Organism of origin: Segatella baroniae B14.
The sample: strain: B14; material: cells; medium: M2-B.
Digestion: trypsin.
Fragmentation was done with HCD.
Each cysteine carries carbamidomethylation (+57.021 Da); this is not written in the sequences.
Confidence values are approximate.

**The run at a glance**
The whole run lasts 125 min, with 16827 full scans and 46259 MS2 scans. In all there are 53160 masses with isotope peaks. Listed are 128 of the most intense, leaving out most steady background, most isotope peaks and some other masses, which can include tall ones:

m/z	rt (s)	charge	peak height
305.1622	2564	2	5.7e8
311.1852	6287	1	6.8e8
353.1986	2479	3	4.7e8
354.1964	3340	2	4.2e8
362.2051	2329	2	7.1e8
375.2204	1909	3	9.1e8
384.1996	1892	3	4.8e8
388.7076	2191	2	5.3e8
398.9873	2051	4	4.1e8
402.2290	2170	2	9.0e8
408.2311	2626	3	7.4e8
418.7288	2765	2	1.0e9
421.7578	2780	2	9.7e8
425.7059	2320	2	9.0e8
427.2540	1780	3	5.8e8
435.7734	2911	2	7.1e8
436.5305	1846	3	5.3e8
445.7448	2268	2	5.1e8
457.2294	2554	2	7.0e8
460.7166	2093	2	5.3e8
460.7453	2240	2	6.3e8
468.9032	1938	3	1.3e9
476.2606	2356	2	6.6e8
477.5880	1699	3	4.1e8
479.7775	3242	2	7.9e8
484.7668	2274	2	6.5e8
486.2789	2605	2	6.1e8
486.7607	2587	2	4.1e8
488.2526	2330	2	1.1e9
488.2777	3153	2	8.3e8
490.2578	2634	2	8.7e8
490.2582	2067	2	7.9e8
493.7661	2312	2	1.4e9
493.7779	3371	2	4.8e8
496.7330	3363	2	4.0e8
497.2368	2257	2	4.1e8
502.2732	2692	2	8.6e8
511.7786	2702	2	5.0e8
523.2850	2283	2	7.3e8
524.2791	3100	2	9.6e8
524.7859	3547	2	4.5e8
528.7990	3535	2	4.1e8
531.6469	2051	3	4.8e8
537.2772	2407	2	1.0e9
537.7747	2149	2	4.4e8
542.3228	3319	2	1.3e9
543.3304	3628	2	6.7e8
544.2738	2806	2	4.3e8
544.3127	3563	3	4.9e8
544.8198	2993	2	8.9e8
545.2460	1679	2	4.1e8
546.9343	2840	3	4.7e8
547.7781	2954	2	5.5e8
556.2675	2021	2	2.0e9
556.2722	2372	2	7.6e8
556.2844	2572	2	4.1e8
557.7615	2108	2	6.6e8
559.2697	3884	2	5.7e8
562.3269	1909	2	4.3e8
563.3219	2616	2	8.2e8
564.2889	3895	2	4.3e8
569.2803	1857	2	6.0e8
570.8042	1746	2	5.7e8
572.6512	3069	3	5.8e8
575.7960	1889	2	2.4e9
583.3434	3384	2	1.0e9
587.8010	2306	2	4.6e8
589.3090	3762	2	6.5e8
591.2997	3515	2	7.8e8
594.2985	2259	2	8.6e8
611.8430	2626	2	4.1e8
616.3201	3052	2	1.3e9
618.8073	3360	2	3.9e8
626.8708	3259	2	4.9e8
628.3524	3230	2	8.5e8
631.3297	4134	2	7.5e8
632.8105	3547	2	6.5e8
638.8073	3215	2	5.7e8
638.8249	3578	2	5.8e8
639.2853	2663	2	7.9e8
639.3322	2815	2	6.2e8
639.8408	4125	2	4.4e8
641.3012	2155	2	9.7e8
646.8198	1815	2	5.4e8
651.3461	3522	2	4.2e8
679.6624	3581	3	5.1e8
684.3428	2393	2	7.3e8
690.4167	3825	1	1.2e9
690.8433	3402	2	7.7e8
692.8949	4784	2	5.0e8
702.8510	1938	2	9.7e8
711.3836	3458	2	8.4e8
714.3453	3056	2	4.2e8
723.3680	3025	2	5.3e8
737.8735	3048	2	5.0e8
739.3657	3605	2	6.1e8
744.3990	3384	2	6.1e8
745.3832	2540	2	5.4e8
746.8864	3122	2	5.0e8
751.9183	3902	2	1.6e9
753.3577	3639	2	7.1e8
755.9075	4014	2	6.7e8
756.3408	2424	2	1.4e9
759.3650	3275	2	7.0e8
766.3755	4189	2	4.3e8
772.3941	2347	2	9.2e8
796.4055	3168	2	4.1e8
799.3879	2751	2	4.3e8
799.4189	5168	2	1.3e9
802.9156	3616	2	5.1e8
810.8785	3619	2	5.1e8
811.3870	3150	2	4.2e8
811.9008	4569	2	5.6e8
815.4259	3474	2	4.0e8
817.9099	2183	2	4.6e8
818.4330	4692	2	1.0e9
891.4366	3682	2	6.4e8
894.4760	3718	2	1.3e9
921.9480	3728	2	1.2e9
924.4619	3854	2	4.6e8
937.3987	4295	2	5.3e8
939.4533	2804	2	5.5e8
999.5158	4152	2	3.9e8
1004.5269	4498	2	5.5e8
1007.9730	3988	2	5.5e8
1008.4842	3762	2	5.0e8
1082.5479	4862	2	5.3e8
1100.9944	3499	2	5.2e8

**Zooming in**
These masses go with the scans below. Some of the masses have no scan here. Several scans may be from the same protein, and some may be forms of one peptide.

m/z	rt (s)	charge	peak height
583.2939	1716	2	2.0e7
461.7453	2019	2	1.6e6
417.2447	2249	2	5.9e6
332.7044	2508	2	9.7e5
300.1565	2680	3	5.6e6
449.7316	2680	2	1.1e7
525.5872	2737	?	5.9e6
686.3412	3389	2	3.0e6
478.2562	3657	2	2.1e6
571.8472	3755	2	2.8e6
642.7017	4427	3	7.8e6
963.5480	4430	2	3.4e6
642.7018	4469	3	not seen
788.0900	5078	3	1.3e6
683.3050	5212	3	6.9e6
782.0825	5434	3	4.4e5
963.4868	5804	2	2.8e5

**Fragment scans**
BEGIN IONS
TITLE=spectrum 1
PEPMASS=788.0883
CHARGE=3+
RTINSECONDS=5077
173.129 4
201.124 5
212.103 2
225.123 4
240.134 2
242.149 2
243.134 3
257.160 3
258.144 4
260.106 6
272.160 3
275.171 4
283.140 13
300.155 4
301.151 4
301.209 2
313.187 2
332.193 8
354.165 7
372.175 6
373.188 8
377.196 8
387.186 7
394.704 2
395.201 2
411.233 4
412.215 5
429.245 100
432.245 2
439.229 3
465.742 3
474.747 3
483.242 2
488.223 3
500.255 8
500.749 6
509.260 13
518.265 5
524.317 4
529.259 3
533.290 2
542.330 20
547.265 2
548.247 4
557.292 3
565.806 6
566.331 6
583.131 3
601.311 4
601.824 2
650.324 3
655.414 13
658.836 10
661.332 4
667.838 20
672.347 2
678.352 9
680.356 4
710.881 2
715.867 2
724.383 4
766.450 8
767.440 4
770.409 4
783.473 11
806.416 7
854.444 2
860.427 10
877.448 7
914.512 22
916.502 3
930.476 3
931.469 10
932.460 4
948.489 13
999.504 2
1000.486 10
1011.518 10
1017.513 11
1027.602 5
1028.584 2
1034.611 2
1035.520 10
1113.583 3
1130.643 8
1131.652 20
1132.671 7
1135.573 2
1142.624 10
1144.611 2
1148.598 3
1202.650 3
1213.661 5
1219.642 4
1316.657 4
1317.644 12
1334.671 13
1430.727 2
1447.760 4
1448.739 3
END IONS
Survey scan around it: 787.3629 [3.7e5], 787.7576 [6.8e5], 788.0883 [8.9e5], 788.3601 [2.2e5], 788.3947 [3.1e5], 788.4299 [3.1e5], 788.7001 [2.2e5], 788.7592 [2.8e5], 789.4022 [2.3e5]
Rank 1: QAIDHLQAASLADIMQLLPGQK with an M+1 precursor
Probability correct: 0.98
Peaks accounted for:
y4: 429.245
y8: 914.512
b13++: 667.838
y5: 542.330
b10-H2O++: 509.260
b5++: 283.140
b13: 1334.671
b9: 948.489
y6: 655.414
b13-NH3: 1317.644
y7: 783.473
b10-H2O: 1017.513
b13-H2O++: 658.836
b9-NH3: 931.469
b10: 1035.520
y10: 1142.624
b8-NH3: 860.427
b6: 678.352
y3: 332.193
int. IMQ: 373.188
y7-NH3: 766.450
b7: 806.416
int. SLAD: 387.186
b8: 877.448
b11-H2O++: 565.806
int. MQ: 260.106
y11: 1213.661
b10++: 518.265
int. SL: 201.124
y4-NH3: 412.215
y9: 1027.602
b6-NH3: 661.332
b13-H2O: 1316.657
int. AID: 300.155
y2-NH3: 258.144
int. SL-CO: 173.129
b14++: 724.383
b14: 1447.760
b5-NH3: 548.247
y2: 275.171
y4-H2O: 411.233
b12: 1219.642
b8++: 439.229
b9-H2O++: 465.742
b11: 1148.598
b9++: 474.747
y2-H2O: 257.160
int. ASL: 272.160
b9-H2O: 930.476
b14-NH3++: 715.867
b14-NH3: 1430.727
int. LQ: 242.149
b3: 313.187
b7-H2O++: 394.704
b7-NH3++: 395.201
b5-H2O: 547.265

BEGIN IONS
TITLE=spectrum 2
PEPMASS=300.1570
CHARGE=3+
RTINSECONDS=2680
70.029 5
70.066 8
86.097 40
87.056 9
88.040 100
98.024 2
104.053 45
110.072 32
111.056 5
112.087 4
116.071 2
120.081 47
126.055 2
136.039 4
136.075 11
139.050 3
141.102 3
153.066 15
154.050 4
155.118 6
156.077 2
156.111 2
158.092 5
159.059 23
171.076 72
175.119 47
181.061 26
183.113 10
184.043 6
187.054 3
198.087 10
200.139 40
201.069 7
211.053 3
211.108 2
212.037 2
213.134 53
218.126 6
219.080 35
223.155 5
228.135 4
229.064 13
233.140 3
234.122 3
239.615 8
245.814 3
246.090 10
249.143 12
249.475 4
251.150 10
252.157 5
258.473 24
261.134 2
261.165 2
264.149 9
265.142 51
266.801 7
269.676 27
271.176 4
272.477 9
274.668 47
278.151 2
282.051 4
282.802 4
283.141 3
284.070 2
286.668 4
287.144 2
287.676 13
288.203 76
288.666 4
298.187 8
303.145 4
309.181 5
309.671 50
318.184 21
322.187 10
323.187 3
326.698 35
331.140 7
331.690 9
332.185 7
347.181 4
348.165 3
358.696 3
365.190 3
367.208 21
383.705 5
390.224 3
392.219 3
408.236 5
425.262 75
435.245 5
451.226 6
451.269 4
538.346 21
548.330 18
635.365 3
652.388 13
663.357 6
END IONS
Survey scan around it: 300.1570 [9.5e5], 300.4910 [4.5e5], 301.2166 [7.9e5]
Rank 1: DMNLHIR
Probability correct: 0.99
Peaks accounted for:
a1: 88.040
y2: 288.203
y3: 425.262
y3++: 213.134
y1: 175.119
imm M: 104.053
int. NL-CO: 200.139
imm L/I: 86.097
a2: 219.080
y5++: 326.698
imm H: 110.072
y4++: 269.676
y4: 538.346
y5-NH3++: 318.184
y5: 652.388
b2-H2O: 229.064
int. LH: 251.150
int. MN: 246.090
imm N: 87.056
y3-NH3: 408.236
int. LH-CO: 223.155
y6-NH3++: 383.705
y1-NH3: 158.092
y2-NH3: 271.176
imm R-NH3: 112.087
int. NL: 228.135
int. NLH: 365.190
y5-NH3: 635.365
y6++: 392.219
y4-NH3++: 261.165

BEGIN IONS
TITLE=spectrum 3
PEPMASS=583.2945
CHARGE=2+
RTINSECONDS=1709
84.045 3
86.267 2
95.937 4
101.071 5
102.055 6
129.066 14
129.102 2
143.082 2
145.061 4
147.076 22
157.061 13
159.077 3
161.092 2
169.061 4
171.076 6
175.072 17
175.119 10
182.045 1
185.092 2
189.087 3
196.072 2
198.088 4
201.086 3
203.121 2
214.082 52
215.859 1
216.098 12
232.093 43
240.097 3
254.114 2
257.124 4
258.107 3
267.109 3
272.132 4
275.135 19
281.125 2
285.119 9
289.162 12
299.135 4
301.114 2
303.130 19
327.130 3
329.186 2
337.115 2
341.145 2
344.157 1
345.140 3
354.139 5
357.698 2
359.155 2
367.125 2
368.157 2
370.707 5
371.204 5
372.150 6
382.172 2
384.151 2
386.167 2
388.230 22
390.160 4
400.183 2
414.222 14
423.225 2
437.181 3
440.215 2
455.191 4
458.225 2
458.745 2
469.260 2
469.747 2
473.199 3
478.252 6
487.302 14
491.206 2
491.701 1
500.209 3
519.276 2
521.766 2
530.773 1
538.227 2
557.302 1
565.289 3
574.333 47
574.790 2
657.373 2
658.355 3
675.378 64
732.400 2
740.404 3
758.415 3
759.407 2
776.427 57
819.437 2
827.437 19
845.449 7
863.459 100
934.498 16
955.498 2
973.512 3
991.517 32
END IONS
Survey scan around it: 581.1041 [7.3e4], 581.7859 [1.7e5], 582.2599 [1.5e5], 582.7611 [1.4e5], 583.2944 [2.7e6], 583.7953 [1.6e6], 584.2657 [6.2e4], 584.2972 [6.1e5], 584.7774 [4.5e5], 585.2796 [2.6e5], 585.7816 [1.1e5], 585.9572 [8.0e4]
Rank 1: SSGASTTSVVNR
Probability correct: 0.99
Peaks accounted for:
y8: 863.459
y6: 675.378
y7: 776.427
b3-H2O: 214.082
y5: 574.333
b3: 232.093
y10: 991.517
y3: 388.230
a2: 147.076
a4: 275.135
b4: 303.130
b2: 175.072
y9: 934.498
y4: 487.302
int. GA: 129.066
b2-H2O: 157.061
y2: 289.162
int. SGA: 216.098
y1: 175.119
b4-H2O: 285.119
y8-H2O: 845.449
int. ST-H2O: 171.076
b5-H2O: 372.150
y3-NH3: 371.204
int. GA-CO: 101.071
y2-NH3: 272.132
int. SG: 145.061
b5: 390.160
int. SGA-H2O: 198.088
y7-H2O: 758.415
y10-H2O: 973.512
int. AS: 159.077
y6-NH3: 658.355
int. ST: 189.087
b6-H2O: 473.199
y6-H2O: 657.373
y7-NH3: 759.407
y8-H2O++: 423.225
int. ST-CO: 161.092
y9-H2O++: 458.745
y6-H2O++: 329.186
b6: 491.206
y5-NH3: 557.302
y11-H2O++: 530.773

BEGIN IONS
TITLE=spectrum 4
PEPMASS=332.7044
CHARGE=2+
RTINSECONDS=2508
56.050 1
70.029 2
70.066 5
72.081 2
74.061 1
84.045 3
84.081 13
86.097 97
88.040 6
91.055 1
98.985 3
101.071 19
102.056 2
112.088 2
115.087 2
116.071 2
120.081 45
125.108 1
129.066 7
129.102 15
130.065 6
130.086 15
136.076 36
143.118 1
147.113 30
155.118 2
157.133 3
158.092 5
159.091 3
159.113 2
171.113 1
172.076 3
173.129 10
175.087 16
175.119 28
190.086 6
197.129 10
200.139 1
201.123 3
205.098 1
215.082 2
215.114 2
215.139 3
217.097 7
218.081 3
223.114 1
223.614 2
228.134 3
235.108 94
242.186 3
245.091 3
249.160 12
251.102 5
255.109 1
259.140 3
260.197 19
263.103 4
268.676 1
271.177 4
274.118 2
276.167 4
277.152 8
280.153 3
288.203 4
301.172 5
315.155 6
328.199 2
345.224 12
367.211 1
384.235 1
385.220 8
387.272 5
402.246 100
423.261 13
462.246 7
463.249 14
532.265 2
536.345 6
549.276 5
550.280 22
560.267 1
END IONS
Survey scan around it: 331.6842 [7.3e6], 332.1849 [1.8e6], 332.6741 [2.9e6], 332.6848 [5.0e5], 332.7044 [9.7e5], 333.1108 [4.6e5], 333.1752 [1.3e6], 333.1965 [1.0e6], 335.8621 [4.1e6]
Rank 1: no peptide assigned

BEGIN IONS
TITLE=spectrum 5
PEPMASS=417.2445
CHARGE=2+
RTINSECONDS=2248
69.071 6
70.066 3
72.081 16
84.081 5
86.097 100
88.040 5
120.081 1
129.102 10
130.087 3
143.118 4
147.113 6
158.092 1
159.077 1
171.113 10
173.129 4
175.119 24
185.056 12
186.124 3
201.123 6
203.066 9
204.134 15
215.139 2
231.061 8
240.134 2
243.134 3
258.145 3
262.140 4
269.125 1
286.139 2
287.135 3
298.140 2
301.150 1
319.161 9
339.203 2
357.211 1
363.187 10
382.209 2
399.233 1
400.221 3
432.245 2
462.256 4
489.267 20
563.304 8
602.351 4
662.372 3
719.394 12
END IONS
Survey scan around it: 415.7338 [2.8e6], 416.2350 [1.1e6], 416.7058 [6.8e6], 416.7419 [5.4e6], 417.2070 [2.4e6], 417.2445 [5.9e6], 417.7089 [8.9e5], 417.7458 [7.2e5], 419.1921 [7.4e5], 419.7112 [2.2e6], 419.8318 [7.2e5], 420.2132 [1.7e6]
Rank 1: IGVTVTDK with an M+1 precursor
Probability correct: 0.99
Peaks accounted for:
imm L/I: 86.097
imm V: 72.081
y7: 719.394
y1-H2O: 129.102
b2: 171.113
y3: 363.187
y5: 563.304
y1: 147.113
int. VT: 201.123
imm D: 88.040
imm K-NH3: 84.081
int. VT-CO: 173.129
a2: 143.118
y2: 262.140
y4: 462.256
int. GVT: 258.145
y6: 662.372
y1-NH3: 130.087
int. GVT-H2O: 240.134
int. GVTV: 357.211

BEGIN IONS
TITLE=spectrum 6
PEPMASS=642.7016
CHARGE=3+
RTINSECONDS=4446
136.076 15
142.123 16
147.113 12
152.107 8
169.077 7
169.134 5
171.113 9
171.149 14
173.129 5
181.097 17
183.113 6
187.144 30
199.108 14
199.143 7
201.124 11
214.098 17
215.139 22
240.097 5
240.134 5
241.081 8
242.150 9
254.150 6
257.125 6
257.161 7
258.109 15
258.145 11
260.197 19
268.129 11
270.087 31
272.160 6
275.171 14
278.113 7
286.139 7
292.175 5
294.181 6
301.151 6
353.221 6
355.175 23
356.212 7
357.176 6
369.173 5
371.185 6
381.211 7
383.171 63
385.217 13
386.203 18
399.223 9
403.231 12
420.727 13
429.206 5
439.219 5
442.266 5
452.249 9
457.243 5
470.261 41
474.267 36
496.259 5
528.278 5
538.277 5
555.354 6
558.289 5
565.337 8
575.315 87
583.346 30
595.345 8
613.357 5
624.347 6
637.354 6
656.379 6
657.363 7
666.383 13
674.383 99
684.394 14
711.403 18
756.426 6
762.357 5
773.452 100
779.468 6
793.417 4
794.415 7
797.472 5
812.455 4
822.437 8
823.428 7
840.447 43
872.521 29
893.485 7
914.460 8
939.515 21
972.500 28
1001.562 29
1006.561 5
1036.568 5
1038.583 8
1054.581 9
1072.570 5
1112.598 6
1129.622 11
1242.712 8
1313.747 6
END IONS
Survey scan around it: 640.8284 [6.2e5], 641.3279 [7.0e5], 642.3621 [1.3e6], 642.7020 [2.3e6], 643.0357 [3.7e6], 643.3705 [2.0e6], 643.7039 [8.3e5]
Rank 1: LTPTSLALQEVVVTAQQK
Probability correct: 0.99
Peaks accounted for:
y7: 773.452
y6: 674.383
y5: 575.315
int. LQEV: 470.261
y4: 474.267
int. PTSLAL: 583.346
a2: 187.144
y8: 872.521
y9: 1001.562
b2: 215.139
y3-NH3: 386.203
int. TP-H2O: 181.097
int. QE: 258.109
int. TP: 199.108
b7: 684.394
int. VV-CO: 171.149
y2: 275.171
y3-H2O: 385.217
b7-H2O: 666.383
y1: 147.113
y3: 403.231
int. PTS-H2O: 268.129
y2-NH3: 258.145
y10: 1129.622
int. SL: 201.124
int. TP-CO: 171.113
b10: 1054.581
int. LQ: 242.150
int. PTSL: 399.223
y11: 1242.712
b6-H2O: 595.345
int. PTS: 286.139
y2-H2O: 257.161
int. VV: 199.143
y7-NH3: 756.426
b3-H2O: 294.181
int. SLA: 272.160
y12: 1313.747
y10-NH3: 1112.598
int. TAQ: 301.151
int. SL-H2O: 183.113
int. QEV: 357.176
y6-H2O: 656.379
int. SLA-H2O: 254.150
int. QQ: 257.125
b8-H2O: 779.468
y5-NH3: 558.289
int. SL-CO: 173.129
b6: 613.357
int. QE-H2O: 240.097
int. TAQQ: 429.206
b10-H2O: 1036.568
y4-NH3: 457.243
b8: 797.472

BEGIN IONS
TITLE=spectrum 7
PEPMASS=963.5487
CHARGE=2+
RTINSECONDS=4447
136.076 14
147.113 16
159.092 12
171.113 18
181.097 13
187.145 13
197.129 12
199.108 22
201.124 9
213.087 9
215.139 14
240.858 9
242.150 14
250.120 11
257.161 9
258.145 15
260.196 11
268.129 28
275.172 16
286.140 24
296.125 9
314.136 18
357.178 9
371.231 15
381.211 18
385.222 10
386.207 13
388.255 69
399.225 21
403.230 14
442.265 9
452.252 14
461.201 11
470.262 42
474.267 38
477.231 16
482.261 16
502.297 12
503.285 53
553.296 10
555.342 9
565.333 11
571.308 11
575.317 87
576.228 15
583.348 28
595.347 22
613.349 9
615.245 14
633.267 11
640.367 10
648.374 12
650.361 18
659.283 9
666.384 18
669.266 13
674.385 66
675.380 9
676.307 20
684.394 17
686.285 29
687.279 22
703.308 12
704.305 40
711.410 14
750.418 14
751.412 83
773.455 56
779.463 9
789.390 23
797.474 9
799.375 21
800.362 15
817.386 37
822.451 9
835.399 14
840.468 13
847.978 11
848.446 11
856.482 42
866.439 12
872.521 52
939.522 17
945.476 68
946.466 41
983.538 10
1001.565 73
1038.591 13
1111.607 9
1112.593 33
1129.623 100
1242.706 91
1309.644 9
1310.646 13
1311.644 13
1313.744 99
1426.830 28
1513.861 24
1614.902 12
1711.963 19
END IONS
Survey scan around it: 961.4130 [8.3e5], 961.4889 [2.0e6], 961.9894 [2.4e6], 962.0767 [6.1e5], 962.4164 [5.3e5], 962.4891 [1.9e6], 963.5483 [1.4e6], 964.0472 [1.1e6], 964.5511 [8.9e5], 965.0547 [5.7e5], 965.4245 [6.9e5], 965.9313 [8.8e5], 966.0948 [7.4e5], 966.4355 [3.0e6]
Same neutral mass as scan 6, at another charge and at about the same time. The peaks in common include that scan's y5, y6, y7, y8, y9, y10, y11 and y12.
Rank 1: LTPTSLALQEVVVTAQQK
Probability correct: 0.99
Peaks accounted for:
y10: 1129.623
y12: 1313.744
y11: 1242.706
y5: 575.317
y9: 1001.565
y6: 674.385
y7: 773.455
y8: 872.521
y16++: 856.482
int. LQEV: 470.262
y4: 474.267
y10-NH3: 1112.593
int. PTS-H2O: 268.129
int. PTSLAL: 583.348
y13: 1426.830
y14: 1513.861
int. PTS: 286.140
b6-H2O: 595.347
int. TP: 199.108
int. PTSL: 399.225
y16: 1711.963
b7-H2O: 666.384
int. TP-CO: 171.113
b7: 684.394
y2: 275.172
b5-H2O: 482.261
y1: 147.113
int. VVTA: 371.231
y2-NH3: 258.145
y3: 403.230
int. LQ: 242.150
b2: 215.139
y3-NH3: 386.207
int. TP-H2O: 181.097
a2: 187.145
y12-H2O++: 648.374
b2-H2O: 197.129
y15: 1614.902
y16-NH3++: 847.978
y3-H2O: 385.222
b8: 797.474
y10-H2O: 1111.607
int. QEV: 357.178
y2-H2O: 257.161
b8-H2O: 779.463
int. SL: 201.124

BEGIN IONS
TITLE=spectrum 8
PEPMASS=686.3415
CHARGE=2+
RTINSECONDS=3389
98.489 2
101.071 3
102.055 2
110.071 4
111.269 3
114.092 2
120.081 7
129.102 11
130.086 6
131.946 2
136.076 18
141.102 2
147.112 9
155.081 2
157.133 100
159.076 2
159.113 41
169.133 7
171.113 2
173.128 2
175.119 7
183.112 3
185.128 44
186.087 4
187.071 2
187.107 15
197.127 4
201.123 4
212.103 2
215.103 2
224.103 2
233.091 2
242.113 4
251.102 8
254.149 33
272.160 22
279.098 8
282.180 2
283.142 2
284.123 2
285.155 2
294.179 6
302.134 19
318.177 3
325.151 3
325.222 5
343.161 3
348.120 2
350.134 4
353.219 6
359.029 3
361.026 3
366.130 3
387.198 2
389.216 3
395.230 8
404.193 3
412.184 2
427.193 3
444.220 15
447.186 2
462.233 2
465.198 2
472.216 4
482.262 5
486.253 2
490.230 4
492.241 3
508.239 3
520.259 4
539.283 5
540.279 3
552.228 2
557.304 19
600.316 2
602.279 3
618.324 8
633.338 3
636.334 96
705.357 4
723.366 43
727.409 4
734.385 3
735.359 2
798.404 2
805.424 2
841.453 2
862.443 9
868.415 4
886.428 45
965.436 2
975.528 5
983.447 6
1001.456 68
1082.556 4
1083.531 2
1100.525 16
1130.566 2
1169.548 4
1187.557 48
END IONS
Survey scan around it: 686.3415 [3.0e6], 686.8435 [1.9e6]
Rank 1: AISVDYSPGSTFK
Probability correct: 0.99
Peaks accounted for:
a2: 157.133
y6: 636.334
y9: 1001.456
y11: 1187.557
y8: 886.428
b2: 185.128
y7: 723.366
int. SV-CO: 159.113
b3-H2O: 254.149
b3: 272.160
int. SVD: 302.134
imm Y: 136.076
y10: 1100.525
int. SV: 187.107
y1-H2O: 129.102
y1: 147.112
int. YS: 251.102
y3: 395.230
y6-H2O: 618.324
int. DY: 279.098
imm F: 120.081
b4-H2O: 353.219
y1-NH3: 130.086
y2: 294.179
y9-H2O: 983.447
y4: 482.262
y5: 539.283
int. IS: 201.123
y11-H2O: 1169.548
int. PGSTF: 490.230
y8-H2O: 868.415
int. SPG: 242.113
y7-H2O: 705.357
int. PGST: 343.161
int. IS-H2O: 183.112
int. DYS: 366.130
int. SVDY: 465.198
int. SVD-H2O: 284.123
int. VD: 215.103
b5: 486.253
int. IS-CO: 173.128
int. YS-H2O: 233.091
int. SPG-H2O: 224.103
int. PG: 155.081
int. DYS-H2O: 348.120

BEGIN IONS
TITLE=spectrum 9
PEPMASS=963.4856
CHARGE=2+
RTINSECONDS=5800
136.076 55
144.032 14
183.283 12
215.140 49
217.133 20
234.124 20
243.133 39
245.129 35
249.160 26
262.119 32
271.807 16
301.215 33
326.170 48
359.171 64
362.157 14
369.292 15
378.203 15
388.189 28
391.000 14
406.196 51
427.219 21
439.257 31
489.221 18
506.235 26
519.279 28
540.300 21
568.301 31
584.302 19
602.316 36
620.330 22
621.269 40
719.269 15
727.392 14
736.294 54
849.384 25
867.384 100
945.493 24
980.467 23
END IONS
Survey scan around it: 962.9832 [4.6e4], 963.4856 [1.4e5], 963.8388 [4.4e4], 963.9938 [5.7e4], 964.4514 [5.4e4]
Rank 1: EIYITPVEIPFNFDDL with an M+1 precursor
Probability correct: 0.90
Peaks accounted for:
y7: 867.384
int. PFN: 359.171
imm Y: 136.076
int. PFNFDD: 736.294
b3: 406.196
a2: 215.140
int. PVE: 326.170
int. PFNFD: 621.269
b2: 243.133
b5-H2O: 602.316
int. PF: 245.129
int. FN: 262.119
int. PVEI: 439.257
b4: 519.279
b3-H2O: 388.189
int. PFNF: 506.235
y7-H2O: 849.384
b8: 945.493
y8: 980.467
b5: 620.330
int. TPVE: 427.219
int. PF-CO: 217.133
int. FN-CO: 234.124
a3: 378.203
y3: 362.157

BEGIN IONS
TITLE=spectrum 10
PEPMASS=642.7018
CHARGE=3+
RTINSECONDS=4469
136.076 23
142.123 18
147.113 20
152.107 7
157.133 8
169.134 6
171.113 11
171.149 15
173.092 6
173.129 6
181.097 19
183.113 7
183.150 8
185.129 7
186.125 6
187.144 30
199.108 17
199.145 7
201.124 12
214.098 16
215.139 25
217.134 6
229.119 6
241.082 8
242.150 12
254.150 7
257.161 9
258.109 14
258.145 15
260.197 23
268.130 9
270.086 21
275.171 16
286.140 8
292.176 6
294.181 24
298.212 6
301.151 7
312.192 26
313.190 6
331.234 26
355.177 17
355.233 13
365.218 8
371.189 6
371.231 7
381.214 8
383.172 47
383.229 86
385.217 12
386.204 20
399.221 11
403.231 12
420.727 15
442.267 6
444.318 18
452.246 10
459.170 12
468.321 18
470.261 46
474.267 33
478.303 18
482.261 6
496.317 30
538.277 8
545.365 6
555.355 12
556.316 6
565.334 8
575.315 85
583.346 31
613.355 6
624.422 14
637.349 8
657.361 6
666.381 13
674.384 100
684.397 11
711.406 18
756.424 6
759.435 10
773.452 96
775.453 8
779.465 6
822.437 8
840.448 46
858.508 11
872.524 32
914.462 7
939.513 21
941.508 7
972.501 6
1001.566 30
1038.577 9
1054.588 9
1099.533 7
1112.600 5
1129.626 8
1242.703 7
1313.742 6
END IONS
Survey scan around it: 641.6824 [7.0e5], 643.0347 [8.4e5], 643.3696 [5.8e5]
The same precursor as scan 6 and at about the same time. The peaks in common include that scan's y5, y6, y7, y8, y9, y10, y11 and y12.
Rank 1: LTPTSLALQEVVVTAQQK
Probability correct: 0.99
Peaks accounted for:
y6: 674.384
y7: 773.452
y5: 575.315
int. LQEV: 470.261
y4: 474.267
y8: 872.524
int. PTSLAL: 583.346
a2: 187.144
y9: 1001.566
b3: 312.192
b2: 215.139
b3-H2O: 294.181
y3-NH3: 386.204
y1: 147.113
y2: 275.171
y2-NH3: 258.145
b7-H2O: 666.381
y3-H2O: 385.217
y3: 403.231
b7: 684.397
int. PTSL: 399.221
b10: 1054.588
int. PTS-H2O: 268.130
y2-H2O: 257.161
y10: 1129.626
int. PTS: 286.140
int. VVTA: 371.231
y11: 1242.703
int. TAQ: 301.151
b8-H2O: 779.465
y6-NH3: 657.361
b5-H2O: 482.261
y12: 1313.742
int. ALQ: 313.190
int. LAL: 298.212
y7-NH3: 756.424
y10-H2O++: 556.316
b6: 613.355
y10-NH3: 1112.600

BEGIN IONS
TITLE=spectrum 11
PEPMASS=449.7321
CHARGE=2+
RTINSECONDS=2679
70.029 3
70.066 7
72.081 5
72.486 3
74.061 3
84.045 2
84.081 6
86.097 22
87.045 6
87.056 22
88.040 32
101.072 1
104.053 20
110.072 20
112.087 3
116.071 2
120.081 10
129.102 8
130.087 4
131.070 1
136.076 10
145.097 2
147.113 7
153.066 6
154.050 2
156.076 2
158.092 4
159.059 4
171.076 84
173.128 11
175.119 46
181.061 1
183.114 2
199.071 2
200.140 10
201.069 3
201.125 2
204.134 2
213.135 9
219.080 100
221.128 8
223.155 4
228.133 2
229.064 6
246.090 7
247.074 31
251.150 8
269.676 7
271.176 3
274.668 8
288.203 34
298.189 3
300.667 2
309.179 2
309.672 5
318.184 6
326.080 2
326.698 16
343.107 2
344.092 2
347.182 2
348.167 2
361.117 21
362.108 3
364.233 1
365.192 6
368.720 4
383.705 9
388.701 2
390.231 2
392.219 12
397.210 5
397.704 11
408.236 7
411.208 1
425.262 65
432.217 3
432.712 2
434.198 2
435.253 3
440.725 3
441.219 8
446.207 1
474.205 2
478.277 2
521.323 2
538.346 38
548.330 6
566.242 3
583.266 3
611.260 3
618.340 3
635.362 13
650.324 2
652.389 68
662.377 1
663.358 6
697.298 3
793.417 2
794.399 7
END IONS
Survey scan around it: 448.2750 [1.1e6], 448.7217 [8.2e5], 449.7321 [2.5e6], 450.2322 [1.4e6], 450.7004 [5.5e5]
Same neutral mass as scan 2, at another charge and at about the same time. The peaks in common include scan 2's y1, y2, y3, y4, y4++, y5, y5++ and y6++.
Rank 1: DMNLHIR
Probability correct: 0.99
Peaks accounted for:
a2: 219.080
y5: 652.389
y3: 425.262
y1: 175.119
y4: 538.346
y2: 288.203
a1: 88.040
b2: 247.074
imm N: 87.056
imm L/I: 86.097
b3: 361.117
imm M: 104.053
imm H: 110.072
y5++: 326.698
y5-NH3: 635.362
y6++: 392.219
int. NL-CO: 200.140
y6-NH3++: 383.705
p-NH3++: 441.219
int. LH: 251.150
y4++: 269.676
y3-NH3: 408.236
int. MN: 246.090
int. NLH: 365.192
b2-H2O: 229.064
y5-NH3++: 318.184
y1-NH3: 158.092
int. LH-CO: 223.155
p-H2O++: 440.725
b5: 611.260
imm R-NH3: 112.087
y2-NH3: 271.176
a5: 583.266
b3-NH3: 344.092
b4: 474.205
y4-NH3: 521.323
b3-H2O: 343.107
int. NL: 228.133
int. NLHI: 478.277
a4: 446.207
int. LHI: 364.233

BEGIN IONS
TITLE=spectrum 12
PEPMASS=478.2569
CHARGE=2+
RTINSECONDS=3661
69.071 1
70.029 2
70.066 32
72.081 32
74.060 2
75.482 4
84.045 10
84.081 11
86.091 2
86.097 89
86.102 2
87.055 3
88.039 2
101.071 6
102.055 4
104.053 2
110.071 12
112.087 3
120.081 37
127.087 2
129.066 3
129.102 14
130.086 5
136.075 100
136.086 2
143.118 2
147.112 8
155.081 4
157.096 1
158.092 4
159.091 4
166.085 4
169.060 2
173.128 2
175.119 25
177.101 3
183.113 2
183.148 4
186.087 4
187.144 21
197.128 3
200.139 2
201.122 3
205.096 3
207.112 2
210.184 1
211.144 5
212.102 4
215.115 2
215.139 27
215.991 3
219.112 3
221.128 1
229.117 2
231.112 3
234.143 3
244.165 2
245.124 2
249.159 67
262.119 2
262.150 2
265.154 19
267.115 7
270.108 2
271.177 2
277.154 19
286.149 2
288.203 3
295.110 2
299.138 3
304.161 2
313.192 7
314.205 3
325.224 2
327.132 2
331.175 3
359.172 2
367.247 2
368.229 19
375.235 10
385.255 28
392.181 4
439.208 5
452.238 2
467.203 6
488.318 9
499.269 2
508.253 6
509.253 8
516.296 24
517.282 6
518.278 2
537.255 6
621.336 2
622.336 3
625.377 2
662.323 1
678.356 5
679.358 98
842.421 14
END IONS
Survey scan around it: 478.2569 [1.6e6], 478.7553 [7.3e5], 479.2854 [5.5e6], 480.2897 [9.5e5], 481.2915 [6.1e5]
Rank 1: LYYMPLR
Probability correct: 0.99
Peaks accounted for:
imm Y: 136.075
y5: 679.358
imm L/I: 86.097
a2: 249.159
imm P: 70.066
y3: 385.255
y1: 175.119
y4: 516.296
y3-NH3: 368.229
b2: 277.154
y6: 842.421
int. YM-CO: 267.115
int. PL: 211.144
int. PL-CO: 183.148
y1-NH3: 158.092
int. YY-CO: 299.138
imm R-NH3: 112.087
y2: 288.203
imm M: 104.053
y2-NH3: 271.177
int. YM: 295.110
y3-H2O: 367.247
int. YY: 327.132
y4-NH3: 499.269

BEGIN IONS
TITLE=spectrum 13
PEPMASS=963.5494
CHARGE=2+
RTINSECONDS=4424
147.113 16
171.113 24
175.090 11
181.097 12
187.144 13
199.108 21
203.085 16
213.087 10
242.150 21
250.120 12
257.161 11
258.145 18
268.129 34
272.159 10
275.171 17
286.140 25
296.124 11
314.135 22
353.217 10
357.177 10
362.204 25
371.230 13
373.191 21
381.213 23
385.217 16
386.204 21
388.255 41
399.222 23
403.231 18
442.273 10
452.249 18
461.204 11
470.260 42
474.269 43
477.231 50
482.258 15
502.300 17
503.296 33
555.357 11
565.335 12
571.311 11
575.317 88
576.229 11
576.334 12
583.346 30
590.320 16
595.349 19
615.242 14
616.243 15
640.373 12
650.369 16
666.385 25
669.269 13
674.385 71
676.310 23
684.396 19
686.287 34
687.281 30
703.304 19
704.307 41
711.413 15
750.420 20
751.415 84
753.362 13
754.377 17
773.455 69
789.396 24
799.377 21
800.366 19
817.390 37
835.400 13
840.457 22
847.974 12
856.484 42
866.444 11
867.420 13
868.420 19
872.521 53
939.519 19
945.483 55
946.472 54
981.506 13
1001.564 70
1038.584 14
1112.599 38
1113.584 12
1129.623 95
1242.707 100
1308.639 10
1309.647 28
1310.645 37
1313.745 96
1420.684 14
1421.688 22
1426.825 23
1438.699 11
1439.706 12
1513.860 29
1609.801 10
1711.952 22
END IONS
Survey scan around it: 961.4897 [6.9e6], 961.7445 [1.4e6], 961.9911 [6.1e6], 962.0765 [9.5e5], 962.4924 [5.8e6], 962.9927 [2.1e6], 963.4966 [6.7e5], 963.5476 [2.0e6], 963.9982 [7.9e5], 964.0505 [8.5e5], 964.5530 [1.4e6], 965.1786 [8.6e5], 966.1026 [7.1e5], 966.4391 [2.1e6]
Same neutral mass as scan 10, at another charge. Shared peaks include scan 10's y5, y6, y7, y8, y9, y10, y11 and y12.
Rank 1: LTPTSLALQEVVVTAQQK
Probability correct: 0.99
Peaks accounted for:
y11: 1242.707
y12: 1313.745
y10: 1129.623
y5: 575.317
y6: 674.385
y9: 1001.564
y7: 773.455
y8: 872.521
y4: 474.269
y16++: 856.484
int. LQEV: 470.260
y10-NH3: 1112.599
int. PTS-H2O: 268.129
int. PTSLAL: 583.346
y14: 1513.860
b7-H2O: 666.385
int. PTS: 286.140
int. PTSL: 399.222
y13: 1426.825
y16: 1711.952
y3-NH3: 386.204
b6-H2O: 595.349
b7: 684.396
y2-NH3: 258.145
y3: 403.231
y2: 275.171
y1: 147.113
y3-H2O: 385.217
b5-H2O: 482.258
a2: 187.144
int. VVTA: 371.230
y16-NH3++: 847.974
y2-H2O: 257.161
int. QEV: 357.177
int. SLA: 272.159

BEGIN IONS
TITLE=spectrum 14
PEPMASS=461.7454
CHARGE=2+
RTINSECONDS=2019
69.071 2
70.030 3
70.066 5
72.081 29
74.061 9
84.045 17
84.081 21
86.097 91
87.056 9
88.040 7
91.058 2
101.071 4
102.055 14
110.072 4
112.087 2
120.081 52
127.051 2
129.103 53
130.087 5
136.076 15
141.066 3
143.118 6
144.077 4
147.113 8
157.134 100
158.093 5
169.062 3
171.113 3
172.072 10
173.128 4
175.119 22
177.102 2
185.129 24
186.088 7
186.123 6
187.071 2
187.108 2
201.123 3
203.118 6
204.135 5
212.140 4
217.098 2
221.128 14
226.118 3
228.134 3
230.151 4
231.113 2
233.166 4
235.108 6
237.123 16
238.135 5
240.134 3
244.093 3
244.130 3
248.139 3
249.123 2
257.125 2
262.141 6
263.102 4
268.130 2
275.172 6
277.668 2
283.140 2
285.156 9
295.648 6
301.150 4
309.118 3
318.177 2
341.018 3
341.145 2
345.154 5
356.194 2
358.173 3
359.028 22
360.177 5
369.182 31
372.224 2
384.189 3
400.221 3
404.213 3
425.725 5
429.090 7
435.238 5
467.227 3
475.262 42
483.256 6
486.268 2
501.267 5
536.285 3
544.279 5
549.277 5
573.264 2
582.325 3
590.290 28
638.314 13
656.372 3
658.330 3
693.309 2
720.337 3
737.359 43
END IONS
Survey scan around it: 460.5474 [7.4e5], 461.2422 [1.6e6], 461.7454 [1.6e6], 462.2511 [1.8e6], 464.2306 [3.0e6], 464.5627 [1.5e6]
Rank 1: AIFDGKDR with an M+1 precursor
Probability correct: 0.50
Peaks accounted for:
a2: 157.134
imm L/I: 86.097
imm F: 120.081
y6: 737.359
y4: 475.262
y6++: 369.182
y5: 590.290
b2: 185.129
y1: 175.119
imm K-NH3: 84.081
imm D: 88.040
y5++: 295.648
int. FD-CO: 235.108
int. GK: 186.123
y1-NH3: 158.093
y7++: 425.725
y4++: 238.135
y6-H2O++: 360.177
int. FD: 263.102
int. DGK: 301.150
y6-NH3: 720.337
int. KD: 244.130
imm R-NH3: 112.087
y5-NH3: 573.264

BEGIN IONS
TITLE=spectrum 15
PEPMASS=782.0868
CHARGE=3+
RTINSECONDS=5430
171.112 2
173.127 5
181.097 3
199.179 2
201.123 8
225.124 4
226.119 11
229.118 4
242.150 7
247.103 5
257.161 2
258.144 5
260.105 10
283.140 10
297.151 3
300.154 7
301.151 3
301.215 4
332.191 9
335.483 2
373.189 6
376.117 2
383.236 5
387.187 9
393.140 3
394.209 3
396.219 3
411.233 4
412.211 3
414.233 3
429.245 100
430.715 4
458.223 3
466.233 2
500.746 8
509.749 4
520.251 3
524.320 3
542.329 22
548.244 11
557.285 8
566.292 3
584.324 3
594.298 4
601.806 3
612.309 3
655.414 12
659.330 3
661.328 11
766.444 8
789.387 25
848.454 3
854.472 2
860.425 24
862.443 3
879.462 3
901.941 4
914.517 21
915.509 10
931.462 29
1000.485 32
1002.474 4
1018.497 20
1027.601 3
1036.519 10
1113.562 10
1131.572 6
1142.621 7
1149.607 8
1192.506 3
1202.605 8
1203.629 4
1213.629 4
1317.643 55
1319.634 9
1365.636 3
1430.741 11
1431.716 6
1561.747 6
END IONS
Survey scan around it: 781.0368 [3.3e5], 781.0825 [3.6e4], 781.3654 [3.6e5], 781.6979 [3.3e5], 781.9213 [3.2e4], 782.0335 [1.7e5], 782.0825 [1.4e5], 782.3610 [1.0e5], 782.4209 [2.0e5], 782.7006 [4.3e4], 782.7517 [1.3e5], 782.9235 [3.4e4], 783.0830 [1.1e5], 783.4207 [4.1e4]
Rank 1: [-17.0265]-QAIDHLQAASLADIMQLLPGQK
Probability correct: 0.90
Peaks accounted for:
y4: 429.245
b13: 1317.643
b10-H2O: 1000.485
b9: 931.462
b7: 789.387
b8: 860.425
y5: 542.329
y8: 914.517
b10: 1018.497
y6: 655.414
b5: 548.244
b14: 1430.741
b6: 661.328
b11-H2O: 1113.562
int. PGQ: 283.140
int. MQ: 260.105
int. SLAD: 387.187
y3: 332.191
y7-NH3: 766.444
b10-H2O++: 500.746
int. SL: 201.123
b12: 1202.605
b11-H2O++: 557.285
int. LQ: 242.150
int. AID: 300.154
y10: 1142.621
b11: 1131.572
int. IMQ: 373.189
b15: 1561.747
y2-NH3: 258.144
int. SL-CO: 173.127
int. ID: 229.118
b8++: 430.715
b10++: 509.749
y4-H2O: 411.233
b17++: 901.941
b12++: 601.806
y4-NH3: 412.211
y9: 1027.601
b11++: 566.292
a5: 520.251
b13++: 659.330
b9++: 466.233
y2-H2O: 257.161

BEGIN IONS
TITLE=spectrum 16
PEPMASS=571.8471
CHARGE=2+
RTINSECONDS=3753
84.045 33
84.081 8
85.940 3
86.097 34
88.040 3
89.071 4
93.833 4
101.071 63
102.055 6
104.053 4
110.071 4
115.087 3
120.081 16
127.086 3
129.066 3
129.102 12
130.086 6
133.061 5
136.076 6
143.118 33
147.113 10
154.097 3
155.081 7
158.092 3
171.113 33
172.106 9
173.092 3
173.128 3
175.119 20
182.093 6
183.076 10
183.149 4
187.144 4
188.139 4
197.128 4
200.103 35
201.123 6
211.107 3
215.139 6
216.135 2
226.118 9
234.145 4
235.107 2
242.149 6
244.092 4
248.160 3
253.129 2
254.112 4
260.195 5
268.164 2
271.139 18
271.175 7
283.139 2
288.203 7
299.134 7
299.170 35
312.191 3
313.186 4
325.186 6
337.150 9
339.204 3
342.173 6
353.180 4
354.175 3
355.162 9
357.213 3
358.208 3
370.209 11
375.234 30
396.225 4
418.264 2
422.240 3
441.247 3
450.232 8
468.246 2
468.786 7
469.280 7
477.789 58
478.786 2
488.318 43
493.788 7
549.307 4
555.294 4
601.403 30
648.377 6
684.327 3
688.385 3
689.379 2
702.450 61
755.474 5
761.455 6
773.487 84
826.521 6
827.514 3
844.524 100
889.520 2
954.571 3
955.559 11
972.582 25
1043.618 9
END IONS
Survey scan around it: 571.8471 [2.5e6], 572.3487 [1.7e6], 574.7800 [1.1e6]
Rank 1: VAQAATLLSLR
Probability correct: 0.99
Peaks accounted for:
y8: 844.524
y7: 773.487
imm Q: 101.071
y6: 702.450
y9-H2O++: 477.789
y4: 488.318
int. AQ: 200.103
b3: 299.170
imm L/I: 86.097
imm Q-NH3: 84.045
a2: 143.118
b2: 171.113
y5: 601.403
y3: 375.234
y9: 972.582
y1: 175.119
int. AQA: 271.139
b4: 370.209
y9-NH3: 955.559
int. AQ-CO: 172.106
y10: 1043.618
a3: 271.175
y2: 288.203
int. AT-H2O: 155.081
int. LS: 201.123
y8-H2O: 826.521
int. TL: 215.139
y7-H2O: 755.474
int. TL-H2O: 197.128
b4-NH3: 353.180
int. TL-CO: 187.144
y3-NH3: 358.208
y9-H2O: 954.571
y1-NH3: 158.092
b5: 441.247
int. AATL: 357.213
int. AT: 173.092
int. LS-CO: 173.128
Looks chimeric with: VGPQLVMGLTK, 2+, precursor 571.83. Ions: y1 147.113, y2 248.160, y4 418.264, y5 549.307, y6 648.377, y7 761.455, y8 889.520

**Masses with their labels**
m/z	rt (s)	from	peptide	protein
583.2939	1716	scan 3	SSGASTTSVVNR	Putative outer membrane receptor (D8E075)
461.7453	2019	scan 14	AIFDGKDR with an M+1 precursor (only a guess)	Outer membrane protein (D8DXY2), if the peptide is right
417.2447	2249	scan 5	IGVTVTDK with an M+1 precursor	Putative outer membrane receptor (D8E075)
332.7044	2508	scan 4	unlabelled	-
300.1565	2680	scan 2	DMNLHIR	Putative outer membrane receptor (D8E075)
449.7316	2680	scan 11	DMNLHIR	Putative outer membrane receptor (D8E075)
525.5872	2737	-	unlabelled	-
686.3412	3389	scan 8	AISVDYSPGSTFK	pbp
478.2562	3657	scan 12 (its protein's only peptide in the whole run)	LYYMPLR	GH141-like insertion domain-containing protein (D8DXB4) (rests on one peptide)
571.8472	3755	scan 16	VAQAATLLSLR	pbp
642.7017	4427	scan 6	LTPTSLALQEVVVTAQQK	Putative outer membrane receptor (D8E075)
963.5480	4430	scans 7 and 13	LTPTSLALQEVVVTAQQK	Putative outer membrane receptor (D8E075)
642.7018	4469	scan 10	LTPTSLALQEVVVTAQQK	Putative outer membrane receptor (D8E075)
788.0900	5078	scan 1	QAIDHLQAASLADIMQLLPGQK with an M+1 precursor	Putative outer membrane receptor (D8E075)
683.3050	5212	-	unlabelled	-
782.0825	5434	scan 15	[-17.0265]-QAIDHLQAASLADIMQLLPGQK	Putative outer membrane receptor (D8E075)
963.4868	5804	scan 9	EIYITPVEIPFNFDDL with an M+1 precursor	pbp

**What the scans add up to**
- Scans 1, 2, 3, 5, 6, 7, 10, 11, 13 and 15: 5 peptides of Putative outer membrane receptor (PBR_0299, D8E075, Segatella baroniae). These scans cover residues 17-24 and 83-141 of its 848 residues.
- Scans 8, 9 and 16: 3 peptides of Penicillin-binding protein 2 (pbp, D8DX01, Segatella baroniae). These scans cover residues 77-100 and 374-389 of its 389 residues.